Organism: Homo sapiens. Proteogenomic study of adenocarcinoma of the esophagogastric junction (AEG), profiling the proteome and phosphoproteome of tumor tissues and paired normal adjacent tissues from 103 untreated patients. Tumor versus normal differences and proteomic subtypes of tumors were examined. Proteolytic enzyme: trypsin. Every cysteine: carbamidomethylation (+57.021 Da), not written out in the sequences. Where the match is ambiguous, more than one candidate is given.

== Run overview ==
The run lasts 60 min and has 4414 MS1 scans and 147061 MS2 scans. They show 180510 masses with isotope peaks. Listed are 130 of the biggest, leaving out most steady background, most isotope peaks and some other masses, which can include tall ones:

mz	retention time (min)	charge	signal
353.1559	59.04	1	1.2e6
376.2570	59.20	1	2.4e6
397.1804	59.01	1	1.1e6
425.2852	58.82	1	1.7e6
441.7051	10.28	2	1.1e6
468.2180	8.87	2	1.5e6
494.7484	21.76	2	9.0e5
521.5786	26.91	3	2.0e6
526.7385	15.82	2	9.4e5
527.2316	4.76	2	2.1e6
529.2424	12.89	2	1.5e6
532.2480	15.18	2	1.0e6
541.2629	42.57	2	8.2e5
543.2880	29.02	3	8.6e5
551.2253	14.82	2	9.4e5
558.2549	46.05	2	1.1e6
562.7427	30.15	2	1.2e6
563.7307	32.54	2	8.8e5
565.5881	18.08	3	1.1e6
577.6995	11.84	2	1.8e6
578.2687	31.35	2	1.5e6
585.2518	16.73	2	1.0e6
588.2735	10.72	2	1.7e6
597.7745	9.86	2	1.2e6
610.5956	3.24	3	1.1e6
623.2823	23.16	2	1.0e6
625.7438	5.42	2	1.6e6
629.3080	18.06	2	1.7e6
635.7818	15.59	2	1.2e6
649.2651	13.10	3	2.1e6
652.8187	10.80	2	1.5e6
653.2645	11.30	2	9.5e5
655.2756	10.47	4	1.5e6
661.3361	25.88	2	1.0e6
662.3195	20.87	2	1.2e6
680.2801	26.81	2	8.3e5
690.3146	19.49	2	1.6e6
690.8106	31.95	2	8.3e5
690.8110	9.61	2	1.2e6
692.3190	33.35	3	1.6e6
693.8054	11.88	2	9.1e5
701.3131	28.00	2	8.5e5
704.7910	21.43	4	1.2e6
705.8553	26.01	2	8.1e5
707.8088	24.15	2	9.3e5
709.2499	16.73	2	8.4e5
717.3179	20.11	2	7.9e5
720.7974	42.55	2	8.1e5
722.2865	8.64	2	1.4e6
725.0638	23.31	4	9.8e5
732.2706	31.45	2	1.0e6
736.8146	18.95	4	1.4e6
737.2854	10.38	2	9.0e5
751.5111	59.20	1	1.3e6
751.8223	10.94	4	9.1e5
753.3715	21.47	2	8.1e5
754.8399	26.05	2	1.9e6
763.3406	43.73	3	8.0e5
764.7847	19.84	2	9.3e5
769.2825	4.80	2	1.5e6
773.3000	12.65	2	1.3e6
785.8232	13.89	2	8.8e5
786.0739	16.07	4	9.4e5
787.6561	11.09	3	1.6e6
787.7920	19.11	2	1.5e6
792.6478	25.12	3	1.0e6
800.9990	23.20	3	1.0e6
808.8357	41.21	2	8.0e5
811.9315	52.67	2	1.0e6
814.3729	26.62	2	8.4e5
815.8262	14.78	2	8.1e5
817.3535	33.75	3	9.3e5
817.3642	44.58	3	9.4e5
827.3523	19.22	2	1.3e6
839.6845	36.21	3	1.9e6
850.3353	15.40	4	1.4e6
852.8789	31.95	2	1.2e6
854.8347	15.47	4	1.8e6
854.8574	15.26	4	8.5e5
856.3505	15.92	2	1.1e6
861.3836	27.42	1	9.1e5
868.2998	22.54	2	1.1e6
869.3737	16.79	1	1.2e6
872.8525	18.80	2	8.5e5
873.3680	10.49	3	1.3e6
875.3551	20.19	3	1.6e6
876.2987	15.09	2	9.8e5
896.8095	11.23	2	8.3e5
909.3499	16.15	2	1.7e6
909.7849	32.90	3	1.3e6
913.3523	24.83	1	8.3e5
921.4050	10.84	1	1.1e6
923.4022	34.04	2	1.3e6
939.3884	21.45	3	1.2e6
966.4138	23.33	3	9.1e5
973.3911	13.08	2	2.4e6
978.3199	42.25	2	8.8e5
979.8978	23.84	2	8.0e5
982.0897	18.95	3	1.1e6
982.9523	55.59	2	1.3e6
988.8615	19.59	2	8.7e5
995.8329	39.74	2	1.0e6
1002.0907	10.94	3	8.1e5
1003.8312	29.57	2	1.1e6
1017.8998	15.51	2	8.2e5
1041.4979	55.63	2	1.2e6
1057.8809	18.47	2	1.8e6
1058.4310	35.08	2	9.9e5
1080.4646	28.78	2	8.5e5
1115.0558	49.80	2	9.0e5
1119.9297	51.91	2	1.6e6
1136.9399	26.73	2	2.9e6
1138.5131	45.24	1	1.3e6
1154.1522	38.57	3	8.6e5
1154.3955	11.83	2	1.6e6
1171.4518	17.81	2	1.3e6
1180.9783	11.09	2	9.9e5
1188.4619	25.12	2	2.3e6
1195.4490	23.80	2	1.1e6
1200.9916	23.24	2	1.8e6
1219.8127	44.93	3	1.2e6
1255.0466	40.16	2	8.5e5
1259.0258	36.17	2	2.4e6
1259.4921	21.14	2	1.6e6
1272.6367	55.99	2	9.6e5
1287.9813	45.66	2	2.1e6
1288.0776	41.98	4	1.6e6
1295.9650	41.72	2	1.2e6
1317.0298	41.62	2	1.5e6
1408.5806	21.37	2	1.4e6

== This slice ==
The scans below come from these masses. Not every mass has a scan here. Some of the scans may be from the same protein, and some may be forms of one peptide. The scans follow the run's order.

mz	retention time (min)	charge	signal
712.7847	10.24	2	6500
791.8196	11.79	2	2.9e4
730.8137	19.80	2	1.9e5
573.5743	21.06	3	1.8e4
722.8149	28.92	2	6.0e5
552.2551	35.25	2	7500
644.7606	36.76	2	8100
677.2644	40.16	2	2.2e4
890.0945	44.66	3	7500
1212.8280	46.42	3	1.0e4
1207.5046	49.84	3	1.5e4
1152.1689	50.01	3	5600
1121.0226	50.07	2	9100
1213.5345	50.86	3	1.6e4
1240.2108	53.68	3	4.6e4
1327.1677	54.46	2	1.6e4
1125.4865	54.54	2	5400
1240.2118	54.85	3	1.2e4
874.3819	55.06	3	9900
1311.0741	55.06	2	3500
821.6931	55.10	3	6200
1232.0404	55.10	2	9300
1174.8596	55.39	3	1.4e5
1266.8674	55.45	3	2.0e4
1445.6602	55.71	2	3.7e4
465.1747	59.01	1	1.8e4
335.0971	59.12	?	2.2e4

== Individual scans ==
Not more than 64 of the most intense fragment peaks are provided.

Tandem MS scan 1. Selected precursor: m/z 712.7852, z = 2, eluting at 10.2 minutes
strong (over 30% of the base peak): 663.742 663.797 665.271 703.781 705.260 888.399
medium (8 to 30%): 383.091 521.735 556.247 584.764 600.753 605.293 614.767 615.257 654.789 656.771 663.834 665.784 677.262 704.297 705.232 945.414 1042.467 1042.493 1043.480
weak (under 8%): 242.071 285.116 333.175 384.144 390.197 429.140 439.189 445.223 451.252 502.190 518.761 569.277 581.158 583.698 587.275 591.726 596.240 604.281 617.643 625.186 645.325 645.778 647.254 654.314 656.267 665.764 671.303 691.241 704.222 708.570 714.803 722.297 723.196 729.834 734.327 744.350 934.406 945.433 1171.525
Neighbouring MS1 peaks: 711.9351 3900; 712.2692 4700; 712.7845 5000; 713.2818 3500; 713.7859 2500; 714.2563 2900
Interpreted peaks:
333.18: y3
390.20: y4
605.29: y7
734.33: y8
888.40: y10
945.43: y11
1042.49: y12
521.74: y12^2+
677.26: y15^2+
383.09: b4
691.24: b8
587.28: y7-18
556.25: y13-98^2+
596.24: y13-18^2+
584.76: y14-98^2+
285.12: b4-98
439.19: b6-98
722.30: b9-98
663.80: precursor-98^2+
703.78: precursor-18^2+
Proposed peptide: ASGS[Phospho]PGPGEGSAGGEK (98%)

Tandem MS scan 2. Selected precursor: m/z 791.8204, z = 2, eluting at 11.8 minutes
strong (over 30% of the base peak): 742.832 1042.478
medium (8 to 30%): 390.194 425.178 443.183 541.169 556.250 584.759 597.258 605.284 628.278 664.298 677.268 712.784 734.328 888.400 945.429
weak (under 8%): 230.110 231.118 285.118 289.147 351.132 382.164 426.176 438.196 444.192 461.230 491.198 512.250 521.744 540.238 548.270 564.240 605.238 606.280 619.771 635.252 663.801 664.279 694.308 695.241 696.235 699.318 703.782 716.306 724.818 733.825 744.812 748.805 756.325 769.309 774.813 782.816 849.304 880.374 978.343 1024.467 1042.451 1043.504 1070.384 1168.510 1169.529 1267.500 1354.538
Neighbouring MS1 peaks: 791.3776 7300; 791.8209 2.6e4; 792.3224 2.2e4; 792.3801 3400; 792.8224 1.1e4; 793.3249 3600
Compared with scan 1, this peptide measures about 158.07 Da heavier. The peaks in common include scan 1's y4, y7, y8, y10, y11, y12, y12^2+ and y15^2+. Shifted by that mass: scan 1's b4 to 541.17 (b6 here), b8 to 849.30 (b10 here).
Interpreted peaks:
390.19: y4
461.23: y5
548.27: y6
605.28: y7
734.33: y8
888.40: y10
945.43: y11
1042.48: y12
521.74: y12^2+
605.24: y13^2+
677.27: y15^2+
712.78: y16^2+
230.11: b3
541.17: b6
695.24: b8
849.30: b10
978.34: b11
716.31: y8-18
1024.47: y12-18
556.25: y13-98^2+
1168.51: y14-98
584.76: y14-98^2+
628.28: y15-98^2+
663.80: y16-98^2+
703.78: y16-18^2+
699.32: y17-98^2+
443.18: b6-98
540.24: b7-98
597.26: b8-98
694.31: b9-98
880.37: b11-98
742.83: precursor-98^2+
782.82: precursor-18^2+
438.20: internal PGPGE
664.30: y16-98^2+ M+1
Proposed peptide: SAASGS[Phospho]PGPGEGSAGGEK (99%)

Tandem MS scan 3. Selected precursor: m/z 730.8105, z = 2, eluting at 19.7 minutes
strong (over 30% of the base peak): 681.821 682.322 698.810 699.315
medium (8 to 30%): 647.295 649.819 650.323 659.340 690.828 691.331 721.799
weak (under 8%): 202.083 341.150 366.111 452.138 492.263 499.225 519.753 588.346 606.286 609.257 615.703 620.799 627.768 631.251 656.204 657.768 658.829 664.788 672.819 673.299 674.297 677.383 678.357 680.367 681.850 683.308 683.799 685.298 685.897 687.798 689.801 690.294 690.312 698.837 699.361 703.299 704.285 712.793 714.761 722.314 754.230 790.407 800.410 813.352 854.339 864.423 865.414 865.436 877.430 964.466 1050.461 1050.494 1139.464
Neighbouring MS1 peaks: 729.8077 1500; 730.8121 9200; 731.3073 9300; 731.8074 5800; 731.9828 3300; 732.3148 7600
Interpreted peaks:
492.26: y4
678.36: y6
864.42: y8
1050.49: y10
1139.46: b11
499.23: b5-98
685.30: b7-98
681.82: precursor-98^2+
698.81: precursor-64^2+
721.80: precursor-18^2+
722.31: precursor-17^2+
682.32: precursor-98^2+ M+1
699.32: precursor-64^2+ M+1
Proposed peptide: S[Phospho]RSGEGEVSGLM[Oxidation]R (50%) or SRS[Phospho]GEGEVSGLM[Oxidation]R (40%)
Localization is not certain.

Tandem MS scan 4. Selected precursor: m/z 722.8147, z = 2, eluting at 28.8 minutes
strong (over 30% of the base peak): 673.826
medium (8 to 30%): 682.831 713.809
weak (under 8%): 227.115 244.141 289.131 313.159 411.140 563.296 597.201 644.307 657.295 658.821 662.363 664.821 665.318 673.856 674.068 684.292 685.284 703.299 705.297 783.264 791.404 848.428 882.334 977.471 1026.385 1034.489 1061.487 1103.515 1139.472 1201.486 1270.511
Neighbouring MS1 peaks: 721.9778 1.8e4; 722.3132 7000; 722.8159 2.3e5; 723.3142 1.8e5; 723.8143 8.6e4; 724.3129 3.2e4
Interpreted peaks:
563.30: y5
662.36: y6
791.40: y7
848.43: y8
977.47: y9
1034.49: y10
1201.49: y11
244.14: b2
411.14: b3
597.20: b5
783.26: b7
882.33: b8
1026.39: b10
1139.47: b11
1270.51: b12
289.13: y2-17
1103.52: y11-98
227.12: b2-17
313.16: b3-98
685.28: b7-98
673.83: precursor-98^2+
713.81: precursor-18^2+
Proposed peptide: SRS[Phospho]GEGEVSGLMR (99%)

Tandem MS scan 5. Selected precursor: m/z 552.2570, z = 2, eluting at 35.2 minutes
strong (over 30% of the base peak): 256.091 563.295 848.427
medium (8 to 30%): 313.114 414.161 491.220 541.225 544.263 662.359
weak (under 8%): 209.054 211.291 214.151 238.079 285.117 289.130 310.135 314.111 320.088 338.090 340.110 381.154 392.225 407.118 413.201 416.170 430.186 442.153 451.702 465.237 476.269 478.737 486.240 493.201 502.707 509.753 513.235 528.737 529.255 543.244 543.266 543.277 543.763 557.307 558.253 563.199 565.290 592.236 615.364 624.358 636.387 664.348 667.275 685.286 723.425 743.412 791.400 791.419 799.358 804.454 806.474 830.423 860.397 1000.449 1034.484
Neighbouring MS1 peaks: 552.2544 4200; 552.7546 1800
Compared with scan 4, the neutral mass is about 341.12 Da lighter. Recurring here: scan 4's y5, y6, y7, y8 and y10. Shifted by that mass: that scan's b5 to 256.09 (b3 here), b7 to 442.15 (b5 here), b8 to 541.23 (b6 here), b10 to 685.29 (b8 here).
Interpreted peaks:
476.27: y4
563.30: y5
662.36: y6
791.40: y7
848.43: y8
1034.48: y10
256.09: b3
313.11: b4
442.15: b5
541.23: b6
685.29: b8
289.13: y2-17
830.42: y8-18
238.08: b3-18
667.28: b8-18
285.12: a4
414.16: a5
543.27: precursor-18^2+
543.76: precursor-18^2+ M+1
Proposed peptide: S[Dehydrated]GEGEVSGLMR (85%)

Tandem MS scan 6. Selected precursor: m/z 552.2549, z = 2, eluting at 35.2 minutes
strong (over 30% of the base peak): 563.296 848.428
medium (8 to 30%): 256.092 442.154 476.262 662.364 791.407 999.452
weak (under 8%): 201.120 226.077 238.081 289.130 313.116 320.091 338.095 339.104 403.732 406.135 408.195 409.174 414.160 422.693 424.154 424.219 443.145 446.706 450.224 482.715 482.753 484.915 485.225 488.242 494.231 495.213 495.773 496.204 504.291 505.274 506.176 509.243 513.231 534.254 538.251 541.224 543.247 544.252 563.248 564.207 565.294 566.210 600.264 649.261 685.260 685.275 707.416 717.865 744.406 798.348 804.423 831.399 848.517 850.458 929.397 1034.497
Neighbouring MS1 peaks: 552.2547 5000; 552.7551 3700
Same precursor as scan 5 and at about the same time. The peaks in common include scan 5's b6, b8, y4, y5, y6, y7, y8 and y10.
Interpreted peaks:
476.26: y4
563.30: y5
662.36: y6
791.41: y7
848.43: y8
1034.50: y10
256.09: b3
313.12: b4
442.15: b5
541.22: b6
685.28: b8
798.35: b9
929.40: b10
289.13: y2-17
831.40: y8-17
509.24: y10-17^2+
238.08: b3-18
424.15: b5-18
414.16: a5
513.23: a6
543.25: precursor-18^2+
Proposed peptide: S[Dehydrated]GEGEVSGLMR (85%) or SGE[Dehydrated]GEVSGLMR (5%)
Localization is not certain.

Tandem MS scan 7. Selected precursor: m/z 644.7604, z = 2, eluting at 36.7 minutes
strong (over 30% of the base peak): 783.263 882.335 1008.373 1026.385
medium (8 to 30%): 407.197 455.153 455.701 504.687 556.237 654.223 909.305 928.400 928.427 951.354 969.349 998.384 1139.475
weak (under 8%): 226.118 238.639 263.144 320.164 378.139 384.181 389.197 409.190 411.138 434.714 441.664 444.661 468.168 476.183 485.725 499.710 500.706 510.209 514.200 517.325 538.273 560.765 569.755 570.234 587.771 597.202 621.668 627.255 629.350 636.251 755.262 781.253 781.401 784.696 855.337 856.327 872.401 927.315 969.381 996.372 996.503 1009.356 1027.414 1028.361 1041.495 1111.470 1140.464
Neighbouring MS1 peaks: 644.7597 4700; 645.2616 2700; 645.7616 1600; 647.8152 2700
Compared with scan 4, the neutral mass is about 156.11 Da lighter. Shared peaks include that scan's b3, b5, b7, b8, b10 and b11. Moved by the same mass: scan 4's y5 to 407.20 (y4 here).
Interpreted peaks:
263.14: y2
320.16: y3
407.20: y4
411.14: b3
468.17: b4
597.20: b5
654.22: b6
783.26: b7
882.34: b8
441.66: b8^2+
969.38: b9
1026.39: b10
1139.48: b11
570.23: b11^2+
556.24: b6-98
951.35: b9-18
476.18: b9-18^2+
928.40: b10-98
1008.37: b10-18
1009.36: b10-17
504.69: b10-18^2+
1041.50: b11-98
1111.47: a11
636.25: precursor-17^2+
Proposed peptide: SRS[Phospho]GEGEVSGLM (85%) or S[Phospho]RSGEGEVSGLM (15%)
Localization is not certain.

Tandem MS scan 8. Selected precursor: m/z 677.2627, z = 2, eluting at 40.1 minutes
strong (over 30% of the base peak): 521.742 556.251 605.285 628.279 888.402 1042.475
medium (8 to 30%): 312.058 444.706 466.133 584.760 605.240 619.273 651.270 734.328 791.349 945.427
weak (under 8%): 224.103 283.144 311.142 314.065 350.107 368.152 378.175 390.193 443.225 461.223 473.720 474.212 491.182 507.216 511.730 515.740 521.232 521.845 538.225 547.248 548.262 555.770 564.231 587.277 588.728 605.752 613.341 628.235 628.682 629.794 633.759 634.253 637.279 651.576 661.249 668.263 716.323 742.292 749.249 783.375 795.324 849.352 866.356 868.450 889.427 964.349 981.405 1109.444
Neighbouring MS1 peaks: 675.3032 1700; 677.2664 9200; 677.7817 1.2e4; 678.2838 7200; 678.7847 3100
Against scan 1, the neutral mass is about 71.05 Da lighter. Shared peaks include scan 1's y4, y7, y8, y10, y11, y12 and y12^2+.
Interpreted peaks:
390.19: y4
548.26: y6
605.29: y7
734.33: y8
791.35: y9
888.40: y10
444.71: y10^2+
945.43: y11
1042.48: y12
521.74: y12^2+
605.24: y13^2+
633.76: y14^2+
312.06: b3
466.13: b5
749.25: b8
964.35: b11
443.23: y5-18
587.28: y7-18
716.32: y8-18
556.25: y13-98^2+
584.76: y14-98^2+
368.15: b5-98
651.27: b8-98
795.32: b10-98
866.36: b11-98
1109.44: b14-98
628.28: precursor-98^2+
668.26: precursor-18^2+
Proposed peptide: SGS[Phospho]PGPGEGSAGGEK (99%)

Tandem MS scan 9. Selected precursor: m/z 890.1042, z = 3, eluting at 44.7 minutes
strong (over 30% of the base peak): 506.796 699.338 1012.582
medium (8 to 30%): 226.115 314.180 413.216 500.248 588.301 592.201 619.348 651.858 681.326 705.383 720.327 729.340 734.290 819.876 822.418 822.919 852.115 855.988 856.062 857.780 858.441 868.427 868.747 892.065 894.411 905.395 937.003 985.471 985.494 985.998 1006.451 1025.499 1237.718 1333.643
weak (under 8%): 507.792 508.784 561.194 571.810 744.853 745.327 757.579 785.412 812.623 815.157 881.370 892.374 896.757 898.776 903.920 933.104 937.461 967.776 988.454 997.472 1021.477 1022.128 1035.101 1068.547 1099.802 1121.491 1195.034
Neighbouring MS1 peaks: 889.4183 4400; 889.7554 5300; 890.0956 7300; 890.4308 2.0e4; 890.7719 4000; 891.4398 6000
Interpreted peaks:
705.38: y7
1012.58: y10
506.80: y10^2+
1237.72: y13
619.35: y13^2+
822.42: y17^2+
985.49: y21^2+
413.22: b6
699.34: b9
1025.50: b13
681.33: b9-18
1333.64: b17-98
822.92: y17^2+ M+1
986.00: y21^2+ M+1
Proposed peptide: GAAAAATGQPGTAPAGT[Phospho]PGAPPLAGM[Oxidation]AIVK (60%)

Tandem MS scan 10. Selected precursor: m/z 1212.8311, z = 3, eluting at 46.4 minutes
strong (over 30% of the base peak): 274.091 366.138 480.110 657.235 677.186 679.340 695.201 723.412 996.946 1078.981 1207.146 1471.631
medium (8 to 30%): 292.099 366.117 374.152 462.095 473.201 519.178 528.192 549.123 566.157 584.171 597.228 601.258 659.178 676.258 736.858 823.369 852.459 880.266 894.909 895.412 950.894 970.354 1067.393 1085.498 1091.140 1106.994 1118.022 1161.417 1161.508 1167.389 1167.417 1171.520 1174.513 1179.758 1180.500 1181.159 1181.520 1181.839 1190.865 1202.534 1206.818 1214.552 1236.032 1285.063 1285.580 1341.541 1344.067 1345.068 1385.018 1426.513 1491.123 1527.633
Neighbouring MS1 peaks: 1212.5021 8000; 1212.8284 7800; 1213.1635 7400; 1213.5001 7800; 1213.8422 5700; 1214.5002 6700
Interpreted peaks:
723.41: y7
852.46: y8
679.34: y13^2+
736.86: y14^2+
894.91: y18^2+
996.95: y20^2+
1106.99: y22^2+
1171.52: y23^2+
1285.06: y25^2+
1471.63: y28^2+
480.11: b5
695.20: b7
1167.39: b11
462.10: b5-18
549.12: b6-18
597.23: b7-98
677.19: b7-18
970.35: b10-98
1206.82: precursor-18^3+
1207.15: precursor-17^3+
601.26: internal PM[Oxidation]EVQ
895.41: y18^2+ M+1
Proposed peptide: [Gln->pyro-Glu]-QGS[Phospho]GSSQPM[Oxidation]EVQEGYGFGSGDDPYSSAEPHVSGVK (45%) or [Gln->pyro-Glu]-QGSGS[Phospho]SQPM[Oxidation]EVQEGYGFGSGDDPYSSAEPHVSGVK (40%)
Localization is not certain.

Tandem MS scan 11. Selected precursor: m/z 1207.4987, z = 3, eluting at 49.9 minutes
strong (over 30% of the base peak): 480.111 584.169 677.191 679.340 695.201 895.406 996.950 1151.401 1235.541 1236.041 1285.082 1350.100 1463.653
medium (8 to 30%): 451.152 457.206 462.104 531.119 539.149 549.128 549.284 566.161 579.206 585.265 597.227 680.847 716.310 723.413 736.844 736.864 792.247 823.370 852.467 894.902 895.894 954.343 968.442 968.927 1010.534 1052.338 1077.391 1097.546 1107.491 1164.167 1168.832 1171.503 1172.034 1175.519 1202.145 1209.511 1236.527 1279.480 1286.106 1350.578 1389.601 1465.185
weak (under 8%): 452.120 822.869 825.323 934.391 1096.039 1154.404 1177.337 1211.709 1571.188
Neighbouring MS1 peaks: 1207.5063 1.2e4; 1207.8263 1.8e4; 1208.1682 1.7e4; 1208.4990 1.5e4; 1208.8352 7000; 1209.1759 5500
Interpreted peaks:
723.41: y7
852.47: y8
1010.53: y10
1097.55: y11
549.28: y11^2+
679.34: y13^2+
736.86: y14^2+
822.87: y16^2+
894.90: y18^2+
968.44: y19^2+
996.95: y20^2+
1171.50: y23^2+
1235.54: y24^2+
1285.08: y25^2+
1463.65: y28^2+
1571.19: y30^2+
480.11: b5
695.20: b7
792.25: b8
1052.34: b10
1151.40: b11
1279.48: b12
462.10: b5-18
549.13: b6-18
597.23: b7-98
677.19: b7-18
825.32: b9-98
954.34: b10-98
452.12: a5
895.41: y18^2+ M+1
1236.04: y24^2+ M+1
Proposed peptide: [Gln->pyro-Glu]-QGS[Phospho]GSSQPMEVQEGYGFGSGDDPYSSAEPHVSGVK (80%) or [Gln->pyro-Glu]-QGSGS[Phospho]SQPMEVQEGYGFGSGDDPYSSAEPHVSGVK (20%)
Localization is not certain.

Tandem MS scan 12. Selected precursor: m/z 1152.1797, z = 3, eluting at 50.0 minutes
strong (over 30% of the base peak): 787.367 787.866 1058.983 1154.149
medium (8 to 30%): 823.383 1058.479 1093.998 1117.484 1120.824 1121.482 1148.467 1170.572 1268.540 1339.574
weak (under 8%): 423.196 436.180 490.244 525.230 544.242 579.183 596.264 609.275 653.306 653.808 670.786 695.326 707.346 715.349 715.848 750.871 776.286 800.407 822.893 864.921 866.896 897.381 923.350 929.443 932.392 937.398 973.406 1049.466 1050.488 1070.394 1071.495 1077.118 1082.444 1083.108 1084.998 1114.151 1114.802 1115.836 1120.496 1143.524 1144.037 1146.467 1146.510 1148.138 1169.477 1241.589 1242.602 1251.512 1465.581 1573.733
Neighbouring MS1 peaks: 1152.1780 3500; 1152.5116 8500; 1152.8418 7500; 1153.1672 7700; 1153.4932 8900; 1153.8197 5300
Interpreted peaks:
707.35: y6
937.40: y8
1050.49: y9
653.31: y12^2+
1573.73: y16
787.37: y16^2+
822.89: y17^2+
1058.48: y22^2+
1094.00: y23^2+
1143.52: y24^2+
1070.39: b11
1169.48: b12
1268.54: b13
1339.57: b14
596.26: y11-17^2+
1049.47: y22-18^2+
1085.00: y23-18^2+
579.18: b6-18
923.35: b10-18
1071.50: b12-98
1170.57: b13-98
1241.59: b14-98
1146.51: precursor-17^3+
423.20: internal PGGGPG
653.81: y12^2+ M+1
787.87: y16^2+ M+1
1058.98: y22^2+ M+1
Proposed peptide: S[Phospho]PSGSTSSGLEVVAPEGTSAPGGGPGTLDDSATICR (60%) or SPS[Phospho]GSTSSGLEVVAPEGTSAPGGGPGTLDDSATICR (10%) or SPSGS[Phospho]TSSGLEVVAPEGTSAPGGGPGTLDDSATICR (5%)
Localization is not certain.

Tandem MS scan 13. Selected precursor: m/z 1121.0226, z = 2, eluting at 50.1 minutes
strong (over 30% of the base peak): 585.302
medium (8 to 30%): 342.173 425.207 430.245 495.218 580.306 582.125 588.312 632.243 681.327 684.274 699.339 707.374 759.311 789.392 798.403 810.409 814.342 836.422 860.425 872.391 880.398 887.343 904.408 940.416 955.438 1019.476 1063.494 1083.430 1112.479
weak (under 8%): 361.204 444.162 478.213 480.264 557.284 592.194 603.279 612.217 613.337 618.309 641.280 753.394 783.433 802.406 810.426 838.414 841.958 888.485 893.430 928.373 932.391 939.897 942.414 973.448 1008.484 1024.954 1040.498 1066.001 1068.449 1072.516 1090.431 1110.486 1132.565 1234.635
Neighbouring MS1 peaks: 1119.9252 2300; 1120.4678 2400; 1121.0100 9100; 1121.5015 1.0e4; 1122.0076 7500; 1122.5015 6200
Interpreted peaks:
585.30: y6
810.43: y9
342.17: b5
699.34: b9
681.33: b9-18
1008.48: b13-17
Proposed peptide: GAAAAATGQPGTAPAGT[Phospho]PGAPPLAGM (50%) or GAAAAATGQPGT[Phospho]APAGTPGAPPLAGM (10%)
Localization is not certain.

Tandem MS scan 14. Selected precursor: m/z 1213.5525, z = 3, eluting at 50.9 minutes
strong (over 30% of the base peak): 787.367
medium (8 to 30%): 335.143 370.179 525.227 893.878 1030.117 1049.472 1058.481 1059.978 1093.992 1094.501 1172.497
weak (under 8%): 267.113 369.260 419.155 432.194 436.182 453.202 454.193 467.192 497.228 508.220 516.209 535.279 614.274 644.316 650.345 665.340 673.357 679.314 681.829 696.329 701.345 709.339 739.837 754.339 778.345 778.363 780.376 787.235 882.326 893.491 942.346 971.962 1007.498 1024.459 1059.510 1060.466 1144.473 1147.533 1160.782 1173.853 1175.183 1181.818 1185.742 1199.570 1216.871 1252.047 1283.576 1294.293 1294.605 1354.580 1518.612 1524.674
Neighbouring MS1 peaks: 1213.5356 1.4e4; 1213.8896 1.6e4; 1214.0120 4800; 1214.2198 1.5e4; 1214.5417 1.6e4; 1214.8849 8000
Interpreted peaks:
335.14: y2
681.83: y13^2+
787.37: y16^2+
1058.48: y22^2+
1093.99: y23^2+
701.35: b8
644.32: y12-18^2+
778.36: y16-18^2+
1049.47: y22-18^2+
1094.50: y23^2+ M+1
Proposed peptide: LASPSGSTSS[Phospho]GLEVVAPEGTSAPGGGPGTLDDSATICR (20%) or LASPSGSTS[Phospho]SGLEVVAPEGTSAPGGGPGTLDDSATICR (20%) or LAS[Phospho]PSGSTSSGLEVVAPEGTSAPGGGPGTLDDSATICR (10%)
Localization is not certain.

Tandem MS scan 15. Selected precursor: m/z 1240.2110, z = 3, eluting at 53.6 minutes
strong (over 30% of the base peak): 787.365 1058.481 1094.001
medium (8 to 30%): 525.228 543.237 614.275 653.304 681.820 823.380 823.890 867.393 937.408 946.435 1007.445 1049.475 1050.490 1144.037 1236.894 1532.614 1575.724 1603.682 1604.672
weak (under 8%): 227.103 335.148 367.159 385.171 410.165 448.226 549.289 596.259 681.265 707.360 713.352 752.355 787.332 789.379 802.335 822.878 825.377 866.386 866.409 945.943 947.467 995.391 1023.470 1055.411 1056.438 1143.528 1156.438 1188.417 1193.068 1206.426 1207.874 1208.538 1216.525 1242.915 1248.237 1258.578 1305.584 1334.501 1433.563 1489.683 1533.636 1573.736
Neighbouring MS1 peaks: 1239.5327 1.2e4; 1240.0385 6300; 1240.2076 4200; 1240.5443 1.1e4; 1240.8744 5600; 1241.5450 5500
Interpreted peaks:
335.15: y2
448.23: y3
549.29: y4
707.36: y6
937.41: y8
1050.49: y9
1208.54: y11
653.30: y12^2+
681.82: y13^2+
1573.74: y16
787.37: y16^2+
822.88: y17^2+
866.41: y18^2+
1058.48: y22^2+
1094.00: y23^2+
1143.53: y24^2+
1193.07: y25^2+
1334.50: b13
1433.56: b14
1532.61: b15
1603.68: b16
596.26: y11-17^2+
1049.48: y22-18^2+
227.10: internal PE
385.17: internal PEGT
543.24: internal PEGTSA
1604.67: b16 M+1
Proposed peptide: LAS[Phospho]PSGSTS[Phospho]SGLEVVAPEGTSAPGGGPGTLDDSATICR (15%) or LAS[Phospho]PSGSTSS[Phospho]GLEVVAPEGTSAPGGGPGTLDDSATICR (15%) or LAS[Phospho]PSGS[Phospho]TSSGLEVVAPEGTSAPGGGPGTLDDSATICR (15%) or LAS[Phospho]PS[Phospho]GSTSSGLEVVAPEGTSAPGGGPGTLDDSATICR (10%)
Localization is not certain.

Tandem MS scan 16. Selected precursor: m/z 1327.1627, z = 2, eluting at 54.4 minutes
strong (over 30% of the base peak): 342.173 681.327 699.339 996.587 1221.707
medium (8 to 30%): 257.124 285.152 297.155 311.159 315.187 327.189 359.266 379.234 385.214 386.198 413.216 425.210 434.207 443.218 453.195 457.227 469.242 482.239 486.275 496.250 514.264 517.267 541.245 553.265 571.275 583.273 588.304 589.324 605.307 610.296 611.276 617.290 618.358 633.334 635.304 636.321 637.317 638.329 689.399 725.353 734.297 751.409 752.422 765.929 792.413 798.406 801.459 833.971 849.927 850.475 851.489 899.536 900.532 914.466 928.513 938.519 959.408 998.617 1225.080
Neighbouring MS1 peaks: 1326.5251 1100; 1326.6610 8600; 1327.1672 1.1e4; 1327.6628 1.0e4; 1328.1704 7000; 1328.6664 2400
Interpreted peaks:
359.27: y3
618.36: y6
689.40: y7
899.54: y9
996.59: y10
1221.71: y13
849.93: y18^2+
342.17: b5
413.22: b6
514.26: b7
571.28: b8
699.34: b9
928.51: y21-98^2+
496.25: b7-18
553.27: b8-18
681.33: b9-18
285.15: internal AAAA
297.16: internal APAG
379.23: internal APPL
900.53: y9 M+1
Proposed peptide: GAAAAATGQPGTAPAGT[Phospho]PGAPPLAGMAIVK picked at isotope +1 (70%) or GAAAAATGQPGT[Phospho]APAGTPGAPPLAGMAIVK picked at isotope +1 (20%)
Localization is not certain.

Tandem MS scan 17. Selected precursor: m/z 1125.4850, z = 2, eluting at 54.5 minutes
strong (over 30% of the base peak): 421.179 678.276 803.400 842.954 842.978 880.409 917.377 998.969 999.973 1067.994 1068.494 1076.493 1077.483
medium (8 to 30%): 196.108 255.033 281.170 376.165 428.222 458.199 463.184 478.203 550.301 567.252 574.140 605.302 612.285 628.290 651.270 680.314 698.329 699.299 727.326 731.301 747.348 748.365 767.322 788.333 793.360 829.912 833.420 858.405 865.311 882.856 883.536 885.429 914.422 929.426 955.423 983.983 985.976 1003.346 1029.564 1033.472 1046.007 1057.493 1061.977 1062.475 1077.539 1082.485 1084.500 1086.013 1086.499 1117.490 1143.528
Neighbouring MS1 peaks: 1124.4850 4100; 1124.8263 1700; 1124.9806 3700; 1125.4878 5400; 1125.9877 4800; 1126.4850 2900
Interpreted peaks:
651.27: y5
788.33: y6
917.38: y7
1143.53: y9
914.42: y17^2+
255.03: b2
865.31: b10
628.29: y10-17^2+
1033.47: y20-17^2+
567.25: b8-98
767.32: b10-98
880.41: b11-98
1076.49: precursor-98^2+
Proposed peptide: S[Phospho]SPAGGGAEALELLEHCGVCR (85%) or SS[Phospho]PAGGGAEALELLEHCGVCR (5%)
Localization is not certain.

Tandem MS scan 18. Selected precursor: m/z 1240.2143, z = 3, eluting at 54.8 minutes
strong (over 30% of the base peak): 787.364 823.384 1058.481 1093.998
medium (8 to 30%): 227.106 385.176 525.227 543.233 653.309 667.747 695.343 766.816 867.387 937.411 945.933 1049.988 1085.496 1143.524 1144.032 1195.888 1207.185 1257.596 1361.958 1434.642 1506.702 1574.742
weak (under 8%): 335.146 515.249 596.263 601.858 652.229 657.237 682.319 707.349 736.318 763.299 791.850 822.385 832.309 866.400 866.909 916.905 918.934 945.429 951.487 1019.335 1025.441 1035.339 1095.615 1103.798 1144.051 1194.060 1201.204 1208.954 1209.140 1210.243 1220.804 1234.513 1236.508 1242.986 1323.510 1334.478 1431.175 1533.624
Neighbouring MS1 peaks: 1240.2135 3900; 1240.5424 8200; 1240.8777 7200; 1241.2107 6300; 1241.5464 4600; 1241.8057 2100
Interpreted peaks:
335.15: y2
707.35: y6
822.39: y7
937.41: y8
653.31: y12^2+
787.36: y16^2+
866.40: y18^2+
945.43: y20^2+
1058.48: y22^2+
1094.00: y23^2+
1143.52: y24^2+
1257.60: y26^2+
1035.34: b10
1334.48: b13
596.26: y11-17^2+
1049.99: y22-17^2+
1085.50: y23-17^2+
763.30: b8-98
1236.51: b13-98
1434.64: b15-98
1234.51: precursor-17^3+
866.91: y18^2+ M+1
1144.03: y24^2+ M+1
Proposed peptide: LAS[Phospho]PSGS[Phospho]TSSGLEVVAPEGTSAPGGGPGTLDDSATICR (25%) or LAS[Phospho]PS[Phospho]GSTSSGLEVVAPEGTSAPGGGPGTLDDSATICR (20%) or LAS[Phospho]PSGST[Phospho]SSGLEVVAPEGTSAPGGGPGTLDDSATICR (10%) or LASPS[Phospho]GS[Phospho]TSSGLEVVAPEGTSAPGGGPGTLDDSATICR (10%)
Localization is not certain.

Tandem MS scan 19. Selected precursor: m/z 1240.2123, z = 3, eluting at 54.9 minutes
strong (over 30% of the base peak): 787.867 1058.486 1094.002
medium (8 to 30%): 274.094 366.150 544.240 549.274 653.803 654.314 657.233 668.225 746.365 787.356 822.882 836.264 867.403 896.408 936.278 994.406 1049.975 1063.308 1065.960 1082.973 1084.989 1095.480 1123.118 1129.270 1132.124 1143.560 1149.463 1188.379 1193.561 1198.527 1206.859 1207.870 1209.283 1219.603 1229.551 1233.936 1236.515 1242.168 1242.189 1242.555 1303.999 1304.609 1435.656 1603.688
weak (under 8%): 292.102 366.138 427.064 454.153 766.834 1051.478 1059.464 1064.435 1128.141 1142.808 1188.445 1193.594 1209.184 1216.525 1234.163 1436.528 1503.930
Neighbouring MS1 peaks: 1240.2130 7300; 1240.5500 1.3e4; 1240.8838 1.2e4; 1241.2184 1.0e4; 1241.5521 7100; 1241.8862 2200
Interpreted peaks:
549.27: y4
787.36: y16^2+
822.88: y17^2+
1058.49: y22^2+
1094.00: y23^2+
1603.69: b16
1049.98: y22-17^2+
1084.99: y23-18^2+
994.41: b11-98
1236.52: b13-98
Proposed peptide: LAS[Phospho]PSGS[Phospho]TSSGLEVVAPEGTSAPGGGPGTLDDSATICR (10%) or LAS[Phospho]PSGSTS[Phospho]SGLEVVAPEGTSAPGGGPGTLDDSATICR (10%) or LAS[Phospho]PS[Phospho]GSTSSGLEVVAPEGTSAPGGGPGTLDDSATICR (5%) or LAS[Phospho]PSGSTSS[Phospho]GLEVVAPEGTSAPGGGPGTLDDSATICR (5%)
Localization is not certain.

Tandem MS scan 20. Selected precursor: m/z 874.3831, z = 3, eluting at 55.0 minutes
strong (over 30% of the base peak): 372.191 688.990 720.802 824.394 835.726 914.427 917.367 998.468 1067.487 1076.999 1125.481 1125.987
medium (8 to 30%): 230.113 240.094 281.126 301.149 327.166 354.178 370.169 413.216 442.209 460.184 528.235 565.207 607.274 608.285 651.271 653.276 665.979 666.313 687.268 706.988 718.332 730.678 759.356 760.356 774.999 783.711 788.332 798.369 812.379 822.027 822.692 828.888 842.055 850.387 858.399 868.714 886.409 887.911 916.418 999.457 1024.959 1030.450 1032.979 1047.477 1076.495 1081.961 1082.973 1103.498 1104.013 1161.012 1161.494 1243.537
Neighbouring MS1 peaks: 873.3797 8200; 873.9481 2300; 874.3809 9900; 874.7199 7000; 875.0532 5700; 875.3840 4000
Against scan 17, this peptide measures about 371.17 Da heavier. The peaks in common include scan 17's y5, y6, y7 and y17^2+.
Interpreted peaks:
651.27: y5
788.33: y6
917.37: y7
1030.45: y8
828.89: y14^2+
914.43: y17^2+
998.47: y19^2+
1081.96: y20^2+
1125.48: y21^2+
1161.01: y22^2+
230.11: b3
301.15: b4
372.19: b5
1032.98: y20-98^2+
1076.50: y21-98^2+
354.18: b5-18
528.24: b7-98
1067.49: b14-98
868.71: precursor-17^3+
1077.00: y21-98^2+ M+1
1125.99: y21^2+ M+1
Proposed peptide: ASAAASS[Phospho]PAGGGAEALELLEHCGVCR (90%)

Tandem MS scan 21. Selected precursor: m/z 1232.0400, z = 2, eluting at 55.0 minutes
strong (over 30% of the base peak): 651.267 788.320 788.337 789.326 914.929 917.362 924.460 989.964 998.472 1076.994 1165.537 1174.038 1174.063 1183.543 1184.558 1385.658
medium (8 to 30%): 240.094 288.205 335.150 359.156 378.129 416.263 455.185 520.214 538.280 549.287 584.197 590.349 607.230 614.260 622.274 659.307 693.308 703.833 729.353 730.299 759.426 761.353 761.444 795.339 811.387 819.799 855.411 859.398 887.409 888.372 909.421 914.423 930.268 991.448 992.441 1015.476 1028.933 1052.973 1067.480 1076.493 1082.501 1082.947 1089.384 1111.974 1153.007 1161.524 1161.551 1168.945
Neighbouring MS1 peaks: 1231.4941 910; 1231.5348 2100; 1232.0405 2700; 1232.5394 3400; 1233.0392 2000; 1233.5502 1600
Compared with scan 20, this peptide measures about 158.06 Da lighter. Shared peaks include scan 20's y5, y6, y7, y17^2+ and y19^2+.
Interpreted peaks:
335.15: y2
651.27: y5
788.34: y6
917.36: y7
1385.66: y11
914.42: y17^2+
998.47: y19^2+
989.96: y19-17^2+
1076.49: y21-98^2+
909.42: b12-98
914.93: y17^2+ M+1
1076.99: y21-98^2+ M+1
Proposed peptide: AAASS[Phospho]PAGGGAEALELLEHCGVCR (55%) or AAAS[Phospho]SPAGGGAEALELLEHCGVCR (35%)
Localization is not certain.

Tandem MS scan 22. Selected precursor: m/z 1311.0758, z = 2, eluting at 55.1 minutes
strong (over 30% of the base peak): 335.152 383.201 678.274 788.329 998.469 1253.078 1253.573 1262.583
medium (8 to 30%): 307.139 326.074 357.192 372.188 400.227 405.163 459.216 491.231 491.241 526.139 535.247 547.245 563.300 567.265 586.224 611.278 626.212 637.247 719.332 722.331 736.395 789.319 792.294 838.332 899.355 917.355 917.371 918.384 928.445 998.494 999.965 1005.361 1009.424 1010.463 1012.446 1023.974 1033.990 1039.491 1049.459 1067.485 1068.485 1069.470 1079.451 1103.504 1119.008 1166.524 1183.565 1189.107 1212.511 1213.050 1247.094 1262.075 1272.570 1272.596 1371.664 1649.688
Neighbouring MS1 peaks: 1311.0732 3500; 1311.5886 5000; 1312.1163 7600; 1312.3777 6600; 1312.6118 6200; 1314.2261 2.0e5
Same neutral mass as scan 20, at another charge and at about the same time. The peaks in common include that scan's b5, y6, y7 and y19^2+.
Interpreted peaks:
335.15: y2
491.24: y4
788.33: y6
917.37: y7
1272.57: y10
998.47: y19^2+
372.19: b5
459.22: b6
626.21: b7
899.36: y7-18
1012.45: y8-18
1067.49: b14-98
1262.08: precursor-98^2+
326.07: internal ASS[Phospho]
1068.49: b14-98 M+1
1262.58: precursor-98^2+ M+1
Proposed peptide: ASAAASS[Phospho]PAGGGAEALELLEHCGVCR (80%)

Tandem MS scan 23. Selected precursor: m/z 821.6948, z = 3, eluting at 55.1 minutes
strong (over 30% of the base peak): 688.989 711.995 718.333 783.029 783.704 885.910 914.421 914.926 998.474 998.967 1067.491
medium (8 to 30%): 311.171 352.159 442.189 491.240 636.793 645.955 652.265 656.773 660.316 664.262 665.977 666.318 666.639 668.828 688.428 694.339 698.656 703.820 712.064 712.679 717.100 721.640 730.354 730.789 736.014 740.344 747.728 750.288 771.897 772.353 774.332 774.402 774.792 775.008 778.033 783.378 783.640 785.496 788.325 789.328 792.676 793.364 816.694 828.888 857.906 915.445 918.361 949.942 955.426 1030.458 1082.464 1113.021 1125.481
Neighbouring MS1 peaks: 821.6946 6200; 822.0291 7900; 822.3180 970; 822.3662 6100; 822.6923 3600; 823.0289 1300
Against scan 20, the neutral mass is about 158.06 Da lighter. Shared peaks include that scan's y6, y8, y14^2+, y17^2+, y19^2+ and y21^2+.
Interpreted peaks:
491.24: y4
788.33: y6
1030.46: y8
636.79: y10^2+
793.36: y13^2+
828.89: y14^2+
885.91: y16^2+
914.42: y17^2+
949.94: y18^2+
998.47: y19^2+
1125.48: y21^2+
774.33: y22^3+
750.29: b9
857.91: b19-98^2+
914.93: y17^2+ M+1
998.97: y19^2+ M+1
Proposed peptide: AAASS[Phospho]PAGGGAEALELLEHCGVCR (80%) or AAAS[Phospho]SPAGGGAEALELLEHCGVCR (20%)
Localization is not certain.

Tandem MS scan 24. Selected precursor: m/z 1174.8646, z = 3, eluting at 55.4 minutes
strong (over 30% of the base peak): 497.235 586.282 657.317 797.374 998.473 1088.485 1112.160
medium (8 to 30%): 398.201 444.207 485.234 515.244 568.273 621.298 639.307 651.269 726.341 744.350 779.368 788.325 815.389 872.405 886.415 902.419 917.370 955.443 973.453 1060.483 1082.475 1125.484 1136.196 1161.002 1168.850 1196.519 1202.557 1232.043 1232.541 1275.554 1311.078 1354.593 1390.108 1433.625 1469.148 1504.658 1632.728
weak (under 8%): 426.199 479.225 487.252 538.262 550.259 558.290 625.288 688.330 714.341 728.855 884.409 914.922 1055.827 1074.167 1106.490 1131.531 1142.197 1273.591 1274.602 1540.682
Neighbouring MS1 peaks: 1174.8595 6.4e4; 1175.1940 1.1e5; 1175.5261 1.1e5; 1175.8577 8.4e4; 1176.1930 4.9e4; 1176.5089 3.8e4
Compared with scan 20, the neutral mass is about 901.44 Da heavier. Recurring here: scan 20's y5, y6, y7, y19^2+, y21^2+ and y22^2+.
Interpreted peaks:
651.27: y5
788.33: y6
917.37: y7
728.86: y12^2+
998.47: y19^2+
1125.48: y21^2+
1161.00: y22^2+
1196.52: y23^2+
1232.04: y24^2+
1275.55: y25^2+
1311.08: y26^2+
1354.59: y27^2+
1390.11: y28^2+
1433.63: y29^2+
1469.15: y30^2+
1504.66: y31^2+
1088.49: y34^3+
1112.16: y35^3+
444.21: b5
515.24: b6
586.28: b7
657.32: b8
744.35: b9
815.39: b10
902.42: b11
973.45: b12
1060.48: b13
1131.53: b14
1202.56: b15
1273.59: b16
426.20: b5-18
497.24: b6-18
568.27: b7-18
639.31: b8-18
726.34: b9-18
797.37: b10-18
884.41: b11-18
955.44: b12-18
487.25: a6
558.29: a7
1142.20: precursor-98^3+
1168.85: precursor-18^3+
398.20: internal PSAAA
485.23: internal PSAAAS
1232.54: y24^2+ M+1
1274.60: b16 M+1
Proposed peptide: STAPSAAASASASAAASS[Phospho]PAGGGAEALELLEHCGVCR (80%) or STAPSAAASASASAAAS[Phospho]SPAGGGAEALELLEHCGVCR (10%)
Localization is not certain.

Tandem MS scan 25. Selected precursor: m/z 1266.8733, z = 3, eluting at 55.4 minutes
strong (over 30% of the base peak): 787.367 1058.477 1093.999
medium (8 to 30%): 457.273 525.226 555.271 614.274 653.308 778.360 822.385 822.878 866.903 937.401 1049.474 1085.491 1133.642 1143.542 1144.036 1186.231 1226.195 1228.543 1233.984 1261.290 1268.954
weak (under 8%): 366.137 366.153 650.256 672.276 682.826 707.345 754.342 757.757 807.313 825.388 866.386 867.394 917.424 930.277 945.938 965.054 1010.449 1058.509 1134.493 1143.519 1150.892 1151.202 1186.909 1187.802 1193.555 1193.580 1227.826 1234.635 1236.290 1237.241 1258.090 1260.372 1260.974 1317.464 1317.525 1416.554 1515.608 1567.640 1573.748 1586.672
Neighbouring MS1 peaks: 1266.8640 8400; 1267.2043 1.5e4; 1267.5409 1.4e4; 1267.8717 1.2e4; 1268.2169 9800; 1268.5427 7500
Interpreted peaks:
707.35: y6
822.39: y7
937.40: y8
653.31: y12^2+
1573.75: y16
787.37: y16^2+
822.88: y17^2+
866.39: y18^2+
1058.48: y22^2+
1094.00: y23^2+
1143.54: y24^2+
1134.49: y10-17
778.36: y16-18^2+
1049.47: y22-18^2+
1085.49: y23-17^2+
1144.04: y24^2+ M+1
Proposed peptide: LAS[Phospho]PSGS[Phospho]TSS[Phospho]GLEVVAPEGTSAPGGGPGTLDDSATICR (20%) or LAS[Phospho]PSGS[Phospho]TS[Phospho]SGLEVVAPEGTSAPGGGPGTLDDSATICR (15%) or LAS[Phospho]PS[Phospho]GS[Phospho]TSSGLEVVAPEGTSAPGGGPGTLDDSATICR (15%) or LAS[Phospho]PSGST[Phospho]S[Phospho]SGLEVVAPEGTSAPGGGPGTLDDSATICR (5%)
Localization is not certain.

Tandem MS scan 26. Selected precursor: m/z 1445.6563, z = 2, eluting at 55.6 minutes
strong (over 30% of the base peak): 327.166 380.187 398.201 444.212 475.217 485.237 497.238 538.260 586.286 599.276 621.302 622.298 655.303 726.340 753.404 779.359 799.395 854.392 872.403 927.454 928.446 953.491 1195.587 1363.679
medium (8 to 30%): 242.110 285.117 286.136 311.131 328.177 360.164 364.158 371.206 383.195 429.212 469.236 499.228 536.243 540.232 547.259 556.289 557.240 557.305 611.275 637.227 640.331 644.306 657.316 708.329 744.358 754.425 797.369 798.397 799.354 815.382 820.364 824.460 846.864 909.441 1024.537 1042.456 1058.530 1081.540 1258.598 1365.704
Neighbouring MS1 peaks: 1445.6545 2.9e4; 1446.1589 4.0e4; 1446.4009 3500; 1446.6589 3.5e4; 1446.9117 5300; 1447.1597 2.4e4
Interpreted peaks:
285.12: y2
398.20: y3
640.33: y5
753.40: y6
824.46: y7
953.49: y8
1024.54: y9
1081.54: y10
1195.59: y12
1363.68: y14
444.21: b5
586.29: b7
657.32: b8
744.36: b9
815.38: b10
380.19: y3-18
242.11: b3-18
497.24: b6-18
726.34: b9-18
797.37: b10-18
327.17: internal APSA
485.24: internal PSAAAS
Proposed peptide: STAPSAAASASASAAASS[Phospho]PAGGGAEALELLEH (60%) or STAPSAAASASASAAAS[Phospho]SPAGGGAEALELLEH (20%)
Localization is not certain.

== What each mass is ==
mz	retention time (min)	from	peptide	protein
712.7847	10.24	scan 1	ASGS[Phospho]PGPGEGSAGGEK	TRIM28
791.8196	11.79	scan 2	SAASGS[Phospho]PGPGEGSAGGEK	TRIM28
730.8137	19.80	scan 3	S[Phospho]RSGEGEVSGLM[Oxidation]R (site uncertain)	TRIM28
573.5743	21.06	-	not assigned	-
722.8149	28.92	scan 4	SRS[Phospho]GEGEVSGLMR	TRIM28
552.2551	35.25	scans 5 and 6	S[Dehydrated]GEGEVSGLMR	TRIM28
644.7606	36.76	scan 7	SRS[Phospho]GEGEVSGLM (site uncertain)	TRIM28
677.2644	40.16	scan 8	SGS[Phospho]PGPGEGSAGGEK	TRIM28
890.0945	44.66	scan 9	GAAAAATGQPGTAPAGT[Phospho]PGAPPLAGM[Oxidation]AIVK (uncertain)	TRIM28, if the peptide is right
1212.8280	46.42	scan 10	[Gln->pyro-Glu]-QGS[Phospho]GSSQPM[Oxidation]EVQEGYGFGSGDDPYSSAEPHVSGVK (site uncertain)	TRIM28
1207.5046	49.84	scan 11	[Gln->pyro-Glu]-QGS[Phospho]GSSQPMEVQEGYGFGSGDDPYSSAEPHVSGVK (site uncertain)	TRIM28
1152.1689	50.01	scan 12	S[Phospho]PSGSTSSGLEVVAPEGTSAPGGGPGTLDDSATICR (uncertain)	TRIM28, if the peptide is right
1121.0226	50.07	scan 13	GAAAAATGQPGTAPAGT[Phospho]PGAPPLAGM (only a guess)	TRIM28, if the peptide is right
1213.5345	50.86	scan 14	LASPSGSTSS[Phospho]GLEVVAPEGTSAPGGGPGTLDDSATICR (only a guess)	TRIM28, if the peptide is right
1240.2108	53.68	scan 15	LAS[Phospho]PSGSTS[Phospho]SGLEVVAPEGTSAPGGGPGTLDDSATICR (only a guess)	TRIM28, if the peptide is right
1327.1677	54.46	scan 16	GAAAAATGQPGTAPAGT[Phospho]PGAPPLAGMAIVK picked at isotope +1 (site uncertain)	TRIM28
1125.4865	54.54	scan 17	S[Phospho]SPAGGGAEALELLEHCGVCR (site uncertain)	TRIM28
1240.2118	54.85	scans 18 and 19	LAS[Phospho]PSGS[Phospho]TSSGLEVVAPEGTSAPGGGPGTLDDSATICR (only a guess)	TRIM28, if the peptide is right
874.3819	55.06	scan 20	ASAAASS[Phospho]PAGGGAEALELLEHCGVCR	TRIM28
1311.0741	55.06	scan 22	ASAAASS[Phospho]PAGGGAEALELLEHCGVCR (uncertain)	TRIM28, if the peptide is right
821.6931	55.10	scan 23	AAASS[Phospho]PAGGGAEALELLEHCGVCR (site uncertain)	TRIM28
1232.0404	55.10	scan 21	AAASS[Phospho]PAGGGAEALELLEHCGVCR (site uncertain)	TRIM28
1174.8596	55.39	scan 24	STAPSAAASASASAAASS[Phospho]PAGGGAEALELLEHCGVCR (site uncertain)	TRIM28
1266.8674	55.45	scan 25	LAS[Phospho]PSGS[Phospho]TSS[Phospho]GLEVVAPEGTSAPGGGPGTLDDSATICR (only a guess)	TRIM28, if the peptide is right
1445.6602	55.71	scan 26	STAPSAAASASASAAASS[Phospho]PAGGGAEALELLEH (site uncertain)	TRIM28
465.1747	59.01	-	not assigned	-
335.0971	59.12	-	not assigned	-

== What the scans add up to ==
- Scans 1, 2, 3, 4, 5, 6, 7, 8, 10, 11, 16, 17, 20, 21, 23, 24 and 26: 13 peptides of Transcription intermediary factor 1-beta (TRIM28, Q13263). These scans cover residues 14-31, 33-69, 435-469, 471-483 and 525-554 of its 835 residues. Scans 9, 12, 13, 14, 15, 18, 19, 22 and 25 may belong here too.